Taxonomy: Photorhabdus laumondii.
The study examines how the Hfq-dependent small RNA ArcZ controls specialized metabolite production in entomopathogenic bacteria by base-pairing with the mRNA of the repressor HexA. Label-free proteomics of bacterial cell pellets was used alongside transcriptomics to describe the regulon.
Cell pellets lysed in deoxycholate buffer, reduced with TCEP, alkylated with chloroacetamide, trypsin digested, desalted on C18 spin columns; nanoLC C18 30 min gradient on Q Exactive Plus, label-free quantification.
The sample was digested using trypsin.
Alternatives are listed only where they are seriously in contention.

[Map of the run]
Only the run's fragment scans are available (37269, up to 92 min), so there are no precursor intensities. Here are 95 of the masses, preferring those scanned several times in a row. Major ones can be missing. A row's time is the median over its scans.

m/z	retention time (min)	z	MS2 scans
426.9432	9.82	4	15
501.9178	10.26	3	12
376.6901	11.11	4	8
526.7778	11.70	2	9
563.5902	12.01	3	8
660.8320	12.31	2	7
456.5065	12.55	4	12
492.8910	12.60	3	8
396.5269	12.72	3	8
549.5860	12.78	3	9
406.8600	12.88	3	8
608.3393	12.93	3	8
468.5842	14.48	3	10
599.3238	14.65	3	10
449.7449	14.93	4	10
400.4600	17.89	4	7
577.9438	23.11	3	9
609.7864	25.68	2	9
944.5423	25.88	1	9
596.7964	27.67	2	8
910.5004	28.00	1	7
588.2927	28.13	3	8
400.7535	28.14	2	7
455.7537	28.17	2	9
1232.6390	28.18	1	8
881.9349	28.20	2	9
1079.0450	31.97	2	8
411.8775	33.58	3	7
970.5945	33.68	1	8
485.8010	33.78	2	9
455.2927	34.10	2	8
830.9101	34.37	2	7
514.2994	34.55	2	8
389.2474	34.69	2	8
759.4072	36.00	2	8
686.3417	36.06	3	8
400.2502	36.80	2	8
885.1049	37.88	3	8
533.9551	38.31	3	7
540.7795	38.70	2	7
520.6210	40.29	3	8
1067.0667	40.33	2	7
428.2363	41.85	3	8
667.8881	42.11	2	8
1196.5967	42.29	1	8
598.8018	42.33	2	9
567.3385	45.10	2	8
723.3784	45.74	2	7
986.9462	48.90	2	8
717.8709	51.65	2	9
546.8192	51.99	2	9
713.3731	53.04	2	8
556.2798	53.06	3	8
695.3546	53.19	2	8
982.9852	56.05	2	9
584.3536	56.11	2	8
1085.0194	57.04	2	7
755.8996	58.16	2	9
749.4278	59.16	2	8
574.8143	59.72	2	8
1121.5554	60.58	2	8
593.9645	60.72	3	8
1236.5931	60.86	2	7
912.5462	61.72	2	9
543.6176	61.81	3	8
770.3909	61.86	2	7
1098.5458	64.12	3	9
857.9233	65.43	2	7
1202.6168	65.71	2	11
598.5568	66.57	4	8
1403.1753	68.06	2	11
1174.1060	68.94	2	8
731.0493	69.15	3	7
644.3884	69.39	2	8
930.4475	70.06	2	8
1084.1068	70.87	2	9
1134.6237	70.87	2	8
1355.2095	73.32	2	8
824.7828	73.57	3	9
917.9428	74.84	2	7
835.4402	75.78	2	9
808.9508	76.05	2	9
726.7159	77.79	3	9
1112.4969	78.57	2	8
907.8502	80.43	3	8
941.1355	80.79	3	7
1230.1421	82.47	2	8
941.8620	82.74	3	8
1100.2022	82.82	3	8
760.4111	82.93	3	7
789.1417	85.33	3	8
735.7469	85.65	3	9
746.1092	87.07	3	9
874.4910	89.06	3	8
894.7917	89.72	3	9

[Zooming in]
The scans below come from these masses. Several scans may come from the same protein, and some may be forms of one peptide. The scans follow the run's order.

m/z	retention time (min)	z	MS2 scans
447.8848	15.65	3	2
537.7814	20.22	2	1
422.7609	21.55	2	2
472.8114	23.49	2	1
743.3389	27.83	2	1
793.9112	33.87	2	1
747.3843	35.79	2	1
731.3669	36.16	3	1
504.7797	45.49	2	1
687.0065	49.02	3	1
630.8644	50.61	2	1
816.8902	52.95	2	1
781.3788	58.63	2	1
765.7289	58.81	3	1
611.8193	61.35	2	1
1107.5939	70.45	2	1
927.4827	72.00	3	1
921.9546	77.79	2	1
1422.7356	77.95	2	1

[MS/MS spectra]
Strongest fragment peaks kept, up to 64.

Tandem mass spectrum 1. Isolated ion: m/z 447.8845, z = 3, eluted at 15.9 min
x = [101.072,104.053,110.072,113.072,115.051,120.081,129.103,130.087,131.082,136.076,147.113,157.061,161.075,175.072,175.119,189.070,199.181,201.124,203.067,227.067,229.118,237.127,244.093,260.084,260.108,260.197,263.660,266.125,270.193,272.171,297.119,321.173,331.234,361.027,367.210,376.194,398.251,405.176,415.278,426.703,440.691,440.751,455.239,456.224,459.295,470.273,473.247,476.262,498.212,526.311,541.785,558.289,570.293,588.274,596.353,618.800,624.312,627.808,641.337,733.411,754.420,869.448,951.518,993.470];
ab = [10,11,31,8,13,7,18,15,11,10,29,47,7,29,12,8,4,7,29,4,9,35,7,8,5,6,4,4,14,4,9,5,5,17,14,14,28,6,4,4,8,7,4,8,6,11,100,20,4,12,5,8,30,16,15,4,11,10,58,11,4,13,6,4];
Plausible peptides:
  SDGMAFHHQAIK 0.99
Fragment assignments:
mz,ion
101.072,imm(Q)
104.053,imm(M)
110.072,imm(H)
120.081,imm(F)
129.103,y1-H2O
130.087,y1-NH3
147.113,y1
175.072,a2
203.067,b2
260.108,internal-GMA
260.197,y2
331.234,y3
367.210,y6(2+)
459.295,y4
476.262,y8(2+)
541.785,y9(2+)
570.293,y10(2+)
596.353,y5
618.800,y11-H2O(2+)
627.808,y11(2+)
733.411,y6
951.518,y8
Likely co-fragmented peptide: RIQQDLDPSNR, charge 3, m/z 447.90; its peaks: y1 175.119, b2 270.193, y3 376.194, b3 398.251, y4 473.247, b4 526.311, y5 588.274, b5 641.337, b6 754.420, b7 869.448

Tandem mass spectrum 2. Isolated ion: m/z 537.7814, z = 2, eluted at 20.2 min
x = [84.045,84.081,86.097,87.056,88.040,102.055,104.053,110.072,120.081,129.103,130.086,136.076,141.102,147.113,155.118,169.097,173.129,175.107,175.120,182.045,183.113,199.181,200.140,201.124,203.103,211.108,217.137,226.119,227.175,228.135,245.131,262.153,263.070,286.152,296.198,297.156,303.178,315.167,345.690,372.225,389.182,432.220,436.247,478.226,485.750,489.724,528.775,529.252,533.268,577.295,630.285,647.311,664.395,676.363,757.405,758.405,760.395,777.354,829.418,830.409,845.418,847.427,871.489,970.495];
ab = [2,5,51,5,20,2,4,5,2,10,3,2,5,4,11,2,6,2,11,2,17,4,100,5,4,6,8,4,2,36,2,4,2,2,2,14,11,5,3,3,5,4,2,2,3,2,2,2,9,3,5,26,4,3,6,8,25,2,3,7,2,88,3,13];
Plausible peptides:
  NLSLNTEQR 0.99
Fragment assignments:
mz,ion
84.045,imm(E-H2O)
86.097,imm(L/I)
87.056,a1
102.055,imm(E)
173.129,internal-LS-CO
175.120,y1
183.113,internal-LS-H2O
200.140,a2
201.124,internal-LS
211.108,b2-NH3
228.135,b2
286.152,y2-NH3
297.156,b3-H2O
303.178,y2
315.167,b3
432.220,y3
528.775,precursor-H2O(2+)
533.268,y4
630.285,y5-NH3
647.311,y5
760.395,y6
829.418,y7-H2O
847.427,y7

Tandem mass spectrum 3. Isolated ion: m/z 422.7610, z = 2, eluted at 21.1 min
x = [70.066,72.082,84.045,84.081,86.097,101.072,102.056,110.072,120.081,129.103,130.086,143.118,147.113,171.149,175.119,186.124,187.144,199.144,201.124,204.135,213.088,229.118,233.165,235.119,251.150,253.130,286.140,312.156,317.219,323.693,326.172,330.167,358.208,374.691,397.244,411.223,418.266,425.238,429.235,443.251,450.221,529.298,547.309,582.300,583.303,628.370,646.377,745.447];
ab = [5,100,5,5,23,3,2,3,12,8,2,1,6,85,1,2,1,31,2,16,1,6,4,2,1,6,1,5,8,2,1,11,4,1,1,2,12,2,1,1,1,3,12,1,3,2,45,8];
Plausible peptides:
  VVVETIGK 0.99
Fragment assignments:
mz,ion
72.082,imm(V)
84.045,imm(E-H2O)
84.081,imm(K-NH3)
86.097,imm(L/I)
102.056,imm(E)
129.103,y1-H2O
130.086,y1-NH3
147.113,y1
171.149,a2
186.124,y2-H2O
199.144,b2
201.124,y4-NH3(2+)
204.135,y2
229.118,internal-VE
312.156,internal-VET-H2O
317.219,y3
323.693,y6(2+)
330.167,internal-VET
418.266,y4
429.235,internal-VVET
443.251,internal-VETI
529.298,y5-H2O
547.309,y5
628.370,y6-H2O
646.377,y6
745.447,y7

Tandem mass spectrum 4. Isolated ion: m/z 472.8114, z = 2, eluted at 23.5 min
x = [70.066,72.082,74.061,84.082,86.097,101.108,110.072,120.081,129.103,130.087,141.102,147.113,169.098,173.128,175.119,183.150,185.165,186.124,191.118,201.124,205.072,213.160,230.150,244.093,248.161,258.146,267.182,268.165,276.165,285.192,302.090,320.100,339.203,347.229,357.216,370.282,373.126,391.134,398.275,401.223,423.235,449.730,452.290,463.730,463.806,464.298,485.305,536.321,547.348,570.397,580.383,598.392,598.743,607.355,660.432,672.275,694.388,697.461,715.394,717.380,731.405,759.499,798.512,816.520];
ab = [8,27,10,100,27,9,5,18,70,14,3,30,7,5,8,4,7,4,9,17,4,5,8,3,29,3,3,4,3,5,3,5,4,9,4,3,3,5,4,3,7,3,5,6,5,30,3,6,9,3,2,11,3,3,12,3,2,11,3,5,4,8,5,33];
Plausible peptides:
  KGVISIVTK 0.99
Fragment assignments:
mz,ion
72.082,imm(V)
74.061,imm(T)
84.082,imm(K-NH3)
86.097,imm(L/I)
101.108,a1
129.103,y1-H2O
130.087,y1-NH3
147.113,y1
169.098,b2-NH3
173.128,internal-IS-CO
185.165,internal-VI-CO
186.124,b2
201.124,internal-IS
213.160,internal-VI
230.150,y2-H2O
248.161,y2
267.182,b3-H2O
268.165,b3-NH3
285.192,b3
347.229,y3
357.216,internal-GVIS
370.282,a4
398.275,b4
463.806,precursor-H2O(2+)
464.298,precursor-NH3(2+)
485.305,b5
547.348,y5
570.397,a6
580.383,b6-H2O
598.392,b6
660.432,y6
697.461,b7
759.499,y7
798.512,b8
816.520,y8

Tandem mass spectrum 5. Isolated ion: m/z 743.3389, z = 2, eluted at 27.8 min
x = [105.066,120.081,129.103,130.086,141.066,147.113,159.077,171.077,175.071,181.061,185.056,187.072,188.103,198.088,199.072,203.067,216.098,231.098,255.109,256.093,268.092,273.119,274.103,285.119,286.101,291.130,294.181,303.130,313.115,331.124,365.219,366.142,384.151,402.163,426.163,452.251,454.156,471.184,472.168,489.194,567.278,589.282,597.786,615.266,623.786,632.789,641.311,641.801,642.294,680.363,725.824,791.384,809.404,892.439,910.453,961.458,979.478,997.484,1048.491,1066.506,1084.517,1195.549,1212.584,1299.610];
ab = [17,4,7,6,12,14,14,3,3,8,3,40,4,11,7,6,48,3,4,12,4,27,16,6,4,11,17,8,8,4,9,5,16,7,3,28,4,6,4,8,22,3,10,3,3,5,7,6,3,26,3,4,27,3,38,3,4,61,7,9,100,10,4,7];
Plausible peptides: no reliable match

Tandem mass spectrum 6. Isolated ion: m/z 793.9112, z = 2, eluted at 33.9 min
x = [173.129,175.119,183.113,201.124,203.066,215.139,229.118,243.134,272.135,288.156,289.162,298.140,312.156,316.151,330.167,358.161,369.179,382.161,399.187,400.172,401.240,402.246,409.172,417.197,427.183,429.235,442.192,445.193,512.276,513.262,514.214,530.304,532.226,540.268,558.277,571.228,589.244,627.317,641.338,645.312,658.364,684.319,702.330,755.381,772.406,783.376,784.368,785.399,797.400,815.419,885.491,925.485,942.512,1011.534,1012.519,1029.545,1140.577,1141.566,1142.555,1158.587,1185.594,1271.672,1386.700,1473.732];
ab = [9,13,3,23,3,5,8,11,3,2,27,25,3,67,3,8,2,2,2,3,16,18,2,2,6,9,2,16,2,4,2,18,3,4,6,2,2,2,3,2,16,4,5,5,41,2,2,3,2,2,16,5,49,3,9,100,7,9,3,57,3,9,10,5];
Plausible peptides:
  LSDLESGLNQQINR 0.99
Fragment assignments:
mz,ion
173.129,a2
175.119,y1
183.113,b2-H2O
201.124,b2
203.066,internal-SD
215.139,internal-LE-CO
229.118,internal-DL
243.134,internal-LE
272.135,y2-NH3
288.156,a3
289.162,y2
298.140,b3-H2O
312.156,internal-LES-H2O
316.151,b3
330.167,internal-LES
358.161,internal-DLE
401.240,a4
402.246,y3
429.235,b4
445.193,internal-SDLE
530.304,y4
540.268,b5-H2O
558.277,b5
641.338,y5-NH3
645.312,b6
658.364,y5
684.319,b7-H2O
702.330,b7
755.381,y6-NH3
772.406,y6
785.399,precursor-NH3(2+)
797.400,b8-H2O
815.419,b8
885.491,y7
925.485,y8-NH3
942.512,y8
1011.534,y9-H2O
1012.519,y9-NH3
1029.545,y9
1140.577,y10-H2O
1141.566,y10-NH3
1142.555,y10-NH3 M+1
1158.587,y10
1271.672,y11
1386.700,y12
1473.732,y13

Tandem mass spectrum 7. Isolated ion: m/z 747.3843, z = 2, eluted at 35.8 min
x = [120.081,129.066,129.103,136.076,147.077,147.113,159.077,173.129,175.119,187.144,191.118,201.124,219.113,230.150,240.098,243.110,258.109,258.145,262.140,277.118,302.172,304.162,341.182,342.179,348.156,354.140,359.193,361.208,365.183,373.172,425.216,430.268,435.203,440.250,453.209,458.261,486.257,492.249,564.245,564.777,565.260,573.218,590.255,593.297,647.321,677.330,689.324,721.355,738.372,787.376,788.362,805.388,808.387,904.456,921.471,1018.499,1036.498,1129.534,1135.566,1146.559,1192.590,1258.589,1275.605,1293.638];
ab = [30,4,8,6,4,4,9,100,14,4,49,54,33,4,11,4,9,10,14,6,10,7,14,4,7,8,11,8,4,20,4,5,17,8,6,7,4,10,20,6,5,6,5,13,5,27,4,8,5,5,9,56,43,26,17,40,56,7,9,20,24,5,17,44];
Plausible peptides:
  TVTGVDISQTMVDK 0.90
Fragment assignments:
mz,ion
129.103,y1-H2O
147.113,y1
159.077,internal-TG
173.129,a2
201.124,b2
258.145,internal-VTG
262.140,y2
302.172,b3
341.182,b4-H2O
359.193,b4
361.208,y3
373.172,internal-TGVD
430.268,a5
440.250,b5-H2O
458.261,b5
492.249,y4
593.297,y5
647.321,y12(2+)
721.355,y6
738.372,precursor-H2O(2+)
808.387,y7
921.471,y8
1036.498,y9
1135.566,y10
1192.590,y11
1293.638,y12
Likely co-fragmented peptide: AFEQNVQLEMER, charge 2, m/z 747.36; its peaks: y1 175.119, b2 219.113, y2 304.162, b3 348.156, y3 435.203, y4 564.245, b5 590.255, y5 677.330, b6 689.324, y6 805.388, y7 904.456, y8 1018.499, y9 1146.559, y10 1275.605

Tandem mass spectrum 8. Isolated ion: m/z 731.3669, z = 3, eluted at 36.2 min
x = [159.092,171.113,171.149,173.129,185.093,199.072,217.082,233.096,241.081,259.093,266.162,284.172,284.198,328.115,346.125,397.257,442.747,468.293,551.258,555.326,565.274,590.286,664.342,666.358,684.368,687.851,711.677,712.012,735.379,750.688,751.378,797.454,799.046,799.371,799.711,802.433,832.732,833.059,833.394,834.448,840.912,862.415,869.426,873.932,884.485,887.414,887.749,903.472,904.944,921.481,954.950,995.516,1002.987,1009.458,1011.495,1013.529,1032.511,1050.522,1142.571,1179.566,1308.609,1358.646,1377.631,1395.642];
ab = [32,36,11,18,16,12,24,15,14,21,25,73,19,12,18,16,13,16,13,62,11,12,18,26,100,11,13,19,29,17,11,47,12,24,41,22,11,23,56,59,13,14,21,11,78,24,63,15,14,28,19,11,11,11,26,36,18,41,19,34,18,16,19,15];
Plausible peptides:
  GILADHQVSEEESLESAIHK 0.99
Fragment assignments:
mz,ion
171.113,b2
199.072,internal-SE-H2O
217.082,internal-SE
241.081,internal-EE-H2O
259.093,internal-EE
266.162,y2-H2O
284.172,y2
284.198,b3
328.115,internal-SEE-H2O
346.125,internal-SEE
397.257,y3
442.747,y8(2+)
468.293,y4
555.326,y5
590.286,b11(2+)
666.358,y6-H2O
684.368,y6
735.379,b7
797.454,y7
834.448,b8
884.485,y8
903.472,b9-H2O
921.481,b9
995.516,y9-H2O
1002.987,y18-NH3(2+)
1011.495,y18(2+)
1013.529,y9
1032.511,b10-H2O
1050.522,b10
1142.571,y10
1179.566,b11
1308.609,b12
1358.646,y12
1377.631,b13-H2O
1395.642,b13

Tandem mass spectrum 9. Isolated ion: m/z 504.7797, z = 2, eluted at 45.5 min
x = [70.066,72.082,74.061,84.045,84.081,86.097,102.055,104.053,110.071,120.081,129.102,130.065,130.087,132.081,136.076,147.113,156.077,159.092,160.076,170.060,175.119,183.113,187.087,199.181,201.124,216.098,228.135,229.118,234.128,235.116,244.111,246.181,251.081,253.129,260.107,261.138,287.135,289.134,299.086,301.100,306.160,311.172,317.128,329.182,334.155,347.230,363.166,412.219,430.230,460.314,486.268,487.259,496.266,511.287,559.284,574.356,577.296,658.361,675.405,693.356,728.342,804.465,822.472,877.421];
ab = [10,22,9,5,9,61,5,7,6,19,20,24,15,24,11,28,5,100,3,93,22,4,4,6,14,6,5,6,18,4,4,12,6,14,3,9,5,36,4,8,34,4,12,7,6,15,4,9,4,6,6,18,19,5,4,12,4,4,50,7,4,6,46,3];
Plausible peptides:
  WFTNLTVK 0.99
Fragment assignments:
mz,ion
72.082,imm(V)
74.061,imm(T)
84.081,imm(K-NH3)
86.097,imm(L/I)
120.081,imm(F)
129.102,y1-H2O
130.087,y1-NH3
147.113,y1
159.092,imm(W)
183.113,internal-TV-H2O
201.124,internal-TV
216.098,internal-TN
228.135,internal-NL
246.181,y2
306.160,a2
311.172,internal-TNL-H2O
329.182,internal-TNL
334.155,b2
347.230,y3
363.166,internal-FTN
430.230,internal-TNLT
460.314,y4
496.266,precursor-NH3(2+)
574.356,y5
675.405,y6
804.465,y7-H2O
822.472,y7

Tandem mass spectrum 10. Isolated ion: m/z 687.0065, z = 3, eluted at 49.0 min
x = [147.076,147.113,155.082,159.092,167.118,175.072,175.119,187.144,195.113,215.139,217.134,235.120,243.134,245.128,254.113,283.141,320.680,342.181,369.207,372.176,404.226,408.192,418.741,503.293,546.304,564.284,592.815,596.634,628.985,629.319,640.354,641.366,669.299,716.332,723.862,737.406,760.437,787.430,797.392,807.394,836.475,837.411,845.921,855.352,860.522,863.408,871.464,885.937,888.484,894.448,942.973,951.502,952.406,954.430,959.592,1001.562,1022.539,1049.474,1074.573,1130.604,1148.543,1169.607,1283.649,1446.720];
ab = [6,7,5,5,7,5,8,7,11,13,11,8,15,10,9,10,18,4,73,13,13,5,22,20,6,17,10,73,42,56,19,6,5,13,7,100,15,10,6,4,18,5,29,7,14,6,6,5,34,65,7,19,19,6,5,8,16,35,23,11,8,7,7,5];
Plausible peptides: unidentified

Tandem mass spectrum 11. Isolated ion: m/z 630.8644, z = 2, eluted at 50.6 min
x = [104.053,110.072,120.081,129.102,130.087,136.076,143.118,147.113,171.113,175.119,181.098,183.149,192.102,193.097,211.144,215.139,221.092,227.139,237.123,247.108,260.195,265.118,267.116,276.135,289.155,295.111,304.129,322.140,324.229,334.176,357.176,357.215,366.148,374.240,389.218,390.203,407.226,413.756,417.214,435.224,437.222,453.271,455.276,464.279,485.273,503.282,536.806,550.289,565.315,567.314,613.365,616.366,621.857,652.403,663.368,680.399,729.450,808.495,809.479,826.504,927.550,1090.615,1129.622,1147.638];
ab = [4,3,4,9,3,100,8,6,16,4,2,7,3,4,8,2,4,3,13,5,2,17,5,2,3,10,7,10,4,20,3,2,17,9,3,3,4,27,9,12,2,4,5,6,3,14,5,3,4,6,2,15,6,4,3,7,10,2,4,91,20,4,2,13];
Plausible peptides:
  LGYTPLIENLK 0.99
Fragment assignments:
mz,ion
129.102,y1-H2O
130.087,y1-NH3
136.076,imm(Y)
143.118,a2
147.113,y1
171.113,b2
183.149,internal-PL-CO
193.097,internal-GY-CO
211.144,internal-PL
221.092,internal-GY
237.123,internal-YT-CO
247.108,internal-YT-H2O
260.195,y2
265.118,internal-YT
304.129,internal-GYT-H2O
322.140,internal-GYT
324.229,internal-PLI
334.176,b3
357.176,internal-IEN
357.215,y3-NH3
374.240,y3
407.226,a4
413.756,y7(2+)
417.214,b4-H2O
435.224,b4
453.271,internal-PLIE
455.276,y8-H2O(2+)
464.279,y8(2+)
485.273,y4-H2O
503.282,y4
536.806,y9-H2O(2+)
565.315,y10-H2O(2+)
567.314,internal-PLIEN
616.366,y5
621.857,precursor-H2O(2+)
680.399,internal-PLIENL
729.450,y6
808.495,y7-H2O
809.479,y7-NH3
826.504,y7
927.550,y8
1090.615,y9
1129.622,y10-H2O
1147.638,y10

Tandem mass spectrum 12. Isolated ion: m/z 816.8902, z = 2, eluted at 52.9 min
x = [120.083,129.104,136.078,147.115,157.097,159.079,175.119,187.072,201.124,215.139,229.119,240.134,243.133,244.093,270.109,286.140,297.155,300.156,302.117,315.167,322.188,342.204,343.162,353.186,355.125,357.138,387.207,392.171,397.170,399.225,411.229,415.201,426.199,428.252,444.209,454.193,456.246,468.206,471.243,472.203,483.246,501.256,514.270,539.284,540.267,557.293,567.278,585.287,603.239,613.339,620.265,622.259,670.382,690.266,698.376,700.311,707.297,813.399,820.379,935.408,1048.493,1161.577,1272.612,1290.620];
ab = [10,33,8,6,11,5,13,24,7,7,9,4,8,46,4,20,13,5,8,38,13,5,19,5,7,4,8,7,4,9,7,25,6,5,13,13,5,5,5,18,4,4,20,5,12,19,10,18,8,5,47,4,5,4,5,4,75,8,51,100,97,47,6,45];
Plausible peptides: no reliable match

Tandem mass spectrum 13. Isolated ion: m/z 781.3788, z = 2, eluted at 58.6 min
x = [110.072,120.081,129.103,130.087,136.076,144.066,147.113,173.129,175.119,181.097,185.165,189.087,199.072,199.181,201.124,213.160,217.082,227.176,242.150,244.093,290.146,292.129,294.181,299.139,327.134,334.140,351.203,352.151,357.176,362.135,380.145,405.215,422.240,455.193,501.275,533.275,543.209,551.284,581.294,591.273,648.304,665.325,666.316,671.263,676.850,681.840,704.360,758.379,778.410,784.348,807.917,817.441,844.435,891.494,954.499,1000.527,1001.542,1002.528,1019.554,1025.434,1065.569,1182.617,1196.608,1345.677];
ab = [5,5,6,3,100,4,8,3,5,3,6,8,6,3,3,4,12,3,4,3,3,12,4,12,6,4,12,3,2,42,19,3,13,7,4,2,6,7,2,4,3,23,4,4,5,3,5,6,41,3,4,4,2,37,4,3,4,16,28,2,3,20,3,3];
Plausible peptides:
  DTYYQILNEAGFK 0.99
Fragment assignments:
mz,ion
120.081,imm(F)
129.103,y1-H2O
130.087,y1-NH3
136.076,imm(Y)
147.113,y1
189.087,a2
199.072,b2-H2O
199.181,internal-IL-CO
217.082,b2
227.176,internal-IL
242.150,internal-QI
244.093,internal-NE
292.129,internal-YQ
294.181,y2
299.139,internal-YY-CO
327.134,internal-YY
351.203,y3
352.151,a3
357.176,internal-LNE
362.135,b3-H2O
380.145,b3
405.215,y4-NH3
422.240,y4
455.193,internal-YYQ
501.275,y9-H2O(2+)
533.275,y5-H2O
543.209,b4
551.284,y5
648.304,y6-NH3
665.325,y6
671.263,b5
778.410,y7
784.348,b6
891.494,y8
1001.542,y9-H2O
1002.528,y9-NH3
1019.554,y9
1182.617,y10
1345.677,y11

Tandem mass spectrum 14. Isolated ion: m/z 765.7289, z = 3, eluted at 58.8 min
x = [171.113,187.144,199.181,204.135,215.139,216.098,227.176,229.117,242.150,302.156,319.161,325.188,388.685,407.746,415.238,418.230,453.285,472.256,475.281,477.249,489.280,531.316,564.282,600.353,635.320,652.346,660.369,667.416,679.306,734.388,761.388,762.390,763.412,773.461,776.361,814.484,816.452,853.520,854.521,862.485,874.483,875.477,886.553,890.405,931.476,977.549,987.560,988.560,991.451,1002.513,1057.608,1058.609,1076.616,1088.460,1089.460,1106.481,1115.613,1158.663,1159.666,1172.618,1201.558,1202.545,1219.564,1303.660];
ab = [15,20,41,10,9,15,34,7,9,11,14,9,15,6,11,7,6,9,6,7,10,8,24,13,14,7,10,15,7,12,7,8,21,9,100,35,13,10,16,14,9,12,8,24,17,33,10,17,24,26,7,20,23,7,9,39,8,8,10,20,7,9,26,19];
Plausible peptides:
  TLKPGGIFYVLDTNPDSC(cam)GIK 0.99
Fragment assignments:
mz,ion
171.113,internal-GI
187.144,a2
215.139,b2
216.098,internal-TN
229.117,internal-LD
325.188,internal-PGGI
388.685,y7(2+)
407.746,b8(2+)
472.256,internal-PGGIF
477.249,y4
489.280,b9(2+)
564.282,y5
635.320,internal-PGGIFY
667.416,b7
679.306,y6
776.361,y7
814.484,b8
890.405,y8
977.549,b9
991.451,y9
1058.609,b10-H2O
1076.616,b10
1088.460,y10-H2O
1089.460,y10-NH3
1106.481,y10
1201.558,y11-H2O
1202.545,y11-NH3
1219.564,y11

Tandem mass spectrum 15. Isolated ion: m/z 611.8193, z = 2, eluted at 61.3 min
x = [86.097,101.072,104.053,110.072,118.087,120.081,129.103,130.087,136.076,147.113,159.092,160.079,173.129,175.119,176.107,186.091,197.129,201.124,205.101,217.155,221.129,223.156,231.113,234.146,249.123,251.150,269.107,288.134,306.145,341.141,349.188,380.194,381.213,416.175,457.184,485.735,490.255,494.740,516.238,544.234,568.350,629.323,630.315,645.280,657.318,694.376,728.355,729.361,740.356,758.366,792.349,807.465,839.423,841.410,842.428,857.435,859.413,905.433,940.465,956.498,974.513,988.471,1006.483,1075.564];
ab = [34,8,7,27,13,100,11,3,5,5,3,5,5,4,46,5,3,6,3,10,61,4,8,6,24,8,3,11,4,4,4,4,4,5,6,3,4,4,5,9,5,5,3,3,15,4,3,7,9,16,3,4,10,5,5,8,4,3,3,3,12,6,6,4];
Plausible peptides:
  FTGAFMHLTVV 0.99
Fragment assignments:
mz,ion
86.097,imm(L/I)
104.053,imm(M)
110.072,imm(H)
118.087,y1
120.081,imm(F)
173.129,internal-TV-CO
201.124,internal-TV
217.155,y2
221.129,a2
223.156,internal-HL-CO
231.113,b2-H2O
249.123,b2
251.150,internal-HL
269.107,internal-MH
288.134,b3-H2O
306.145,b3
416.175,internal-FMH
494.740,b9-H2O(2+)
568.350,y5
792.349,b7
905.433,b8
956.498,y9-H2O
974.513,y9
988.471,b9-H2O
1006.483,b9
1075.564,y10

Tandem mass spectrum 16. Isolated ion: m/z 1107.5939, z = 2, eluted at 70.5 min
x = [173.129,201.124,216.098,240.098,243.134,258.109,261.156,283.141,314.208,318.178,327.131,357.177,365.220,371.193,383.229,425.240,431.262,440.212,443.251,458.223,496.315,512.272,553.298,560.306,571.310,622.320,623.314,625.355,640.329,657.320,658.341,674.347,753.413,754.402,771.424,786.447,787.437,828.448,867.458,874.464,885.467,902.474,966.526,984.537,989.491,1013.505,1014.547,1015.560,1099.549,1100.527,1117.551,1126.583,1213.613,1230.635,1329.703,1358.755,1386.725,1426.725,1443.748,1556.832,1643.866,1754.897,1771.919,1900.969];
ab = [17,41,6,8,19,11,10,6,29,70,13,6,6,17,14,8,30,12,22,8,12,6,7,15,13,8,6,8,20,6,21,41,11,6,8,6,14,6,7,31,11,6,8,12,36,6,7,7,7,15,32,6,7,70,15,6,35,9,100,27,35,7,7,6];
Plausible peptides:
  SLIEQSLGGVLQDSINEIGNK 0.90
Fragment assignments:
mz,ion
173.129,a2
201.124,b2
216.098,internal-QS
240.098,internal-EQ-H2O
243.134,internal-IE
258.109,internal-EQ
261.156,y2
314.208,b3
318.178,y3
357.177,internal-LQD
371.193,internal-IEQ
425.240,b4-H2O
431.262,y4
443.251,b4
458.223,internal-IEQS
553.298,b5-H2O
560.306,y5
571.310,b5
640.329,b6-H2O
657.320,y6-NH3
658.341,b6
674.347,y6
753.413,b7-H2O
754.402,b7-NH3
771.424,b7
787.437,y7
828.448,b8
867.458,b9-H2O
874.464,y8
885.467,b9
966.526,b10-H2O
984.537,b10
989.491,y9
1099.549,y10-H2O
1100.527,y10-NH3
1117.551,y10
1213.613,y11-NH3
1230.635,y11
1329.703,y12
1386.725,y13
1426.725,y14-NH3
1443.748,y14
1556.832,y15
1643.866,y16
1754.897,y17-NH3
1771.919,y17
1900.969,y18

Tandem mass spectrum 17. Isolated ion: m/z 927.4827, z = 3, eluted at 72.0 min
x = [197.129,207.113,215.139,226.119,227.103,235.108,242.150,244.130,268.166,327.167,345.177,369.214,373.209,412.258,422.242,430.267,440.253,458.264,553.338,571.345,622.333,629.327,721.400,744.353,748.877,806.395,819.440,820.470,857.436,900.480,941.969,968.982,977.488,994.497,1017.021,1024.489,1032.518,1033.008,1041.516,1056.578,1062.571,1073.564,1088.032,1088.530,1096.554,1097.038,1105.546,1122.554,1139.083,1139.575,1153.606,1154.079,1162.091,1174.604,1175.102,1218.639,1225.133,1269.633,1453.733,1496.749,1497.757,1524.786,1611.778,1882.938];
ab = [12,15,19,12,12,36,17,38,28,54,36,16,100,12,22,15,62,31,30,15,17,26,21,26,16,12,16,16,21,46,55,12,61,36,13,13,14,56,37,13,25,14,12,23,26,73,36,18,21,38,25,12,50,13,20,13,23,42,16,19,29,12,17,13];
Plausible peptides:
  TAATLLQQAGTLDNLFQHLDQQPEK 0.99
Fragment assignments:
mz,ion
197.129,internal-TL-H2O
215.139,internal-TL
226.119,b3-H2O
227.103,internal-PE
242.150,internal-LQ
244.130,b3
327.167,b4-H2O
345.177,b4
373.209,y3
430.267,a5
440.253,b5-H2O
458.264,b5
553.338,b6-H2O
571.345,b6
629.327,y5
744.353,y6
748.877,y12(2+)
806.395,y13(2+)
857.436,y7
941.969,y16(2+)
968.982,y17-NH3(2+)
977.488,y17(2+)
994.497,y8
1032.518,y18-H2O(2+)
1033.008,y18-NH3(2+)
1041.516,y18(2+)
1056.578,b11
1097.038,y19-NH3(2+)
1105.546,y19(2+)
1122.554,y9
1162.091,y20(2+)
1218.639,y21(2+)
1269.633,y10
1496.749,y12
1497.757,y12 M+1
1611.778,y13
1882.938,y16

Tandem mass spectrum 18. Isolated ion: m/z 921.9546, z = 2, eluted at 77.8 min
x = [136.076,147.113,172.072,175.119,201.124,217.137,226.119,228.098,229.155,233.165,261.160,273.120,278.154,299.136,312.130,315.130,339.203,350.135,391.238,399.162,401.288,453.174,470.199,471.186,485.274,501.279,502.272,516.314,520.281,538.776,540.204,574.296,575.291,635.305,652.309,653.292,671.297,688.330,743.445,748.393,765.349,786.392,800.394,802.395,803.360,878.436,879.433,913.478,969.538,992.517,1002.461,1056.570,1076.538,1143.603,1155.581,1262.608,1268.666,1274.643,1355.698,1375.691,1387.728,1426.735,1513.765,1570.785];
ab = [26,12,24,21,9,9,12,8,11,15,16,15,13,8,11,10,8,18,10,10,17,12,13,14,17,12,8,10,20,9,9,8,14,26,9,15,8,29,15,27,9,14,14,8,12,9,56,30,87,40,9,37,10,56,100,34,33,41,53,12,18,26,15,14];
Plausible peptides:
  GNTGSASIYIMLDELMK 0.99
Fragment assignments:
mz,ion
136.076,imm(Y)
147.113,y1
172.072,b2
201.124,internal-SI
273.120,b3
278.154,y2
312.130,b4-H2O
391.238,y3
399.162,b5-H2O
470.199,b6-H2O
471.186,b6-NH3
502.272,y4-H2O
520.281,y4
635.305,y5
671.297,b8-NH3
688.330,b8
748.393,y6
879.433,y7
992.517,y8
1155.581,y9
1268.666,y10
1355.698,y11
1426.735,y12
1513.765,y13
1570.785,y14
Likely co-fragmented peptide: LFAQDPQLYADIIMSSPENIDLIR, charge 3, m/z 921.48; its peaks: y1 175.119, b2 261.160, y3 401.288, y4 516.314, b5 575.291, y6 743.445, b7 800.394, b8 913.478, y8 969.538, y9 1056.570, b9 1076.538, y10 1143.603, b11 1262.608, y11 1274.643, b12 1375.691, y12 1387.728

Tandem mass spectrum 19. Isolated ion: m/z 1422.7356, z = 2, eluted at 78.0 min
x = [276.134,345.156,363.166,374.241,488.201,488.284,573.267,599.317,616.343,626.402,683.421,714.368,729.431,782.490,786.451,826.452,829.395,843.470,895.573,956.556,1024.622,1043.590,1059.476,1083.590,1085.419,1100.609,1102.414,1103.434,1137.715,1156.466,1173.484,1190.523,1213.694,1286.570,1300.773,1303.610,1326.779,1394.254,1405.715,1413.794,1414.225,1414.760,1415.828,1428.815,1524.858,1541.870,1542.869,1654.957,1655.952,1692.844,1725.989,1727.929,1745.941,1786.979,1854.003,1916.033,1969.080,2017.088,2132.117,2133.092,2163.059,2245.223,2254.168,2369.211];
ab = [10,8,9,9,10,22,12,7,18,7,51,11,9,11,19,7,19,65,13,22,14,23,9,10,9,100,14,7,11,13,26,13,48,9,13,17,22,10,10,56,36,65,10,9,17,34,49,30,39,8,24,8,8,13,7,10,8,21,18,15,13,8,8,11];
Plausible peptides:
  QFSLN(deam)GDNNQALQSLLGSLGGLQNNLK 0.75
  QFSLNGDNN(deam)QALQSLLGSLGGLQNNLK 0.15
  QFSLNGDN(deam)NQALQSLLGSLGGLQNNLK 0.05
Fragment assignments, taking the likeliest candidate:
mz,ion
276.134,b2
345.156,b3-H2O
363.166,b3
374.241,y3
488.284,y4
573.267,b5-H2O
599.317,y5-NH3
616.343,y5
729.431,y6
786.451,y7
826.452,y8-NH3
843.470,y8
956.556,y9
1043.590,y10
1083.590,y11-NH3
1100.609,y11
1173.484,b11-NH3
1190.523,b11
1213.694,y12
1286.570,b12-NH3
1326.779,y13
1414.225,precursor-NH3(2+)
1524.858,y15-NH3
1541.870,y15
1542.869,y15 M+1
1654.957,y16
1655.952,y16 M+1
1725.989,y17
2254.168,y22
2369.211,y23

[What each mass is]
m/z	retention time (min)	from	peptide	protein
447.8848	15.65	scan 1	SDGMAFHHQAIK	DUF2884 family protein (A0A6L9JPB3)
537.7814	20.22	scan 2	NLSLNTEQR	DUF2884 family protein (A0A6L9JPB3)
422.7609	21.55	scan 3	VVVETIGK	DUF2884 family protein (A0A6L9JPB3)
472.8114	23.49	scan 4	KGVISIVTK	Photorhabdus luminescens subsp. laumondii TTO1 complete genome segment 7/17 (Q7N5A5)
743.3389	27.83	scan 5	no label	-
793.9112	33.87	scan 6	LSDLESGLNQQINR	DUF2884 family protein (A0A6L9JPB3)
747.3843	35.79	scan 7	TVTGVDISQTMVDK	Methyltransferase domain-containing protein (A0A6L9JFZ2)
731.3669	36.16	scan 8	GILADHQVSEEESLESAIHK	Photorhabdus luminescens subsp. laumondii TTO1 complete genome segment 7/17 (Q7N5A5)
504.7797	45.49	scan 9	WFTNLTVK	stlD
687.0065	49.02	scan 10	no label	-
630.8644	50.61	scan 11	LGYTPLIENLK	Methyltransferase domain-containing protein (A0A6L9JFZ2)
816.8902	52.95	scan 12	no label	-
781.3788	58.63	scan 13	DTYYQILNEAGFK	Methyltransferase domain-containing protein (A0A6L9JFZ2)
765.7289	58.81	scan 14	TLKPGGIFYVLDTNPDSC(cam)GIK	Methyltransferase domain-containing protein (A0A6L9JFZ2)
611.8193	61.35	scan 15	FTGAFMHLTVV	stlD
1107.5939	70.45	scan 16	SLIEQSLGGVLQDSINEIGNK	DUF2884 family protein (A0A6L9JPB3)
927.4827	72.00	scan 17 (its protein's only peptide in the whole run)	TAATLLQQAGTLDNLFQHLDQQPEK	xni (rests on one peptide)
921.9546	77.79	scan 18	GNTGSASIYIMLDELMK	stlD
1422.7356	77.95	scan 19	QFSLN(deam)GDNNQALQSLLGSLGGLQNNLK (site uncertain)	DUF2884 family protein (A0A6L9JPB3)

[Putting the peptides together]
- Scans 1, 2, 3, 6, 16 and 19: 6 peptides of DUF2884 family protein (GPY51_13930, A0A6L9JPB3). These scans cover residues 61-69, 104-111, 119-132, 138-149 and 157-204 of its 240 residues.
- Scans 4 and 8: 2 peptides of Photorhabdus luminescens subsp. laumondii TTO1 complete genome segment 7/17 (plu2051, Q7N5A5). These scans cover residues 35-43 and 54-73 of its 73 residues.
- Scans 7, 11, 13 and 14: 4 peptides of Methyltransferase domain-containing protein (GPY51_03395, A0A6L9JFZ2). These scans cover residues 25-35, 65-78, 133-153 and 194-206 of its 239 residues.
- Scans 9, 15 and 18: 3 peptides of Beta-ketosynthase StlD (stlD, A0A6L9JQ33). These scans cover residues 328-352 and 372-382 of its 382 residues.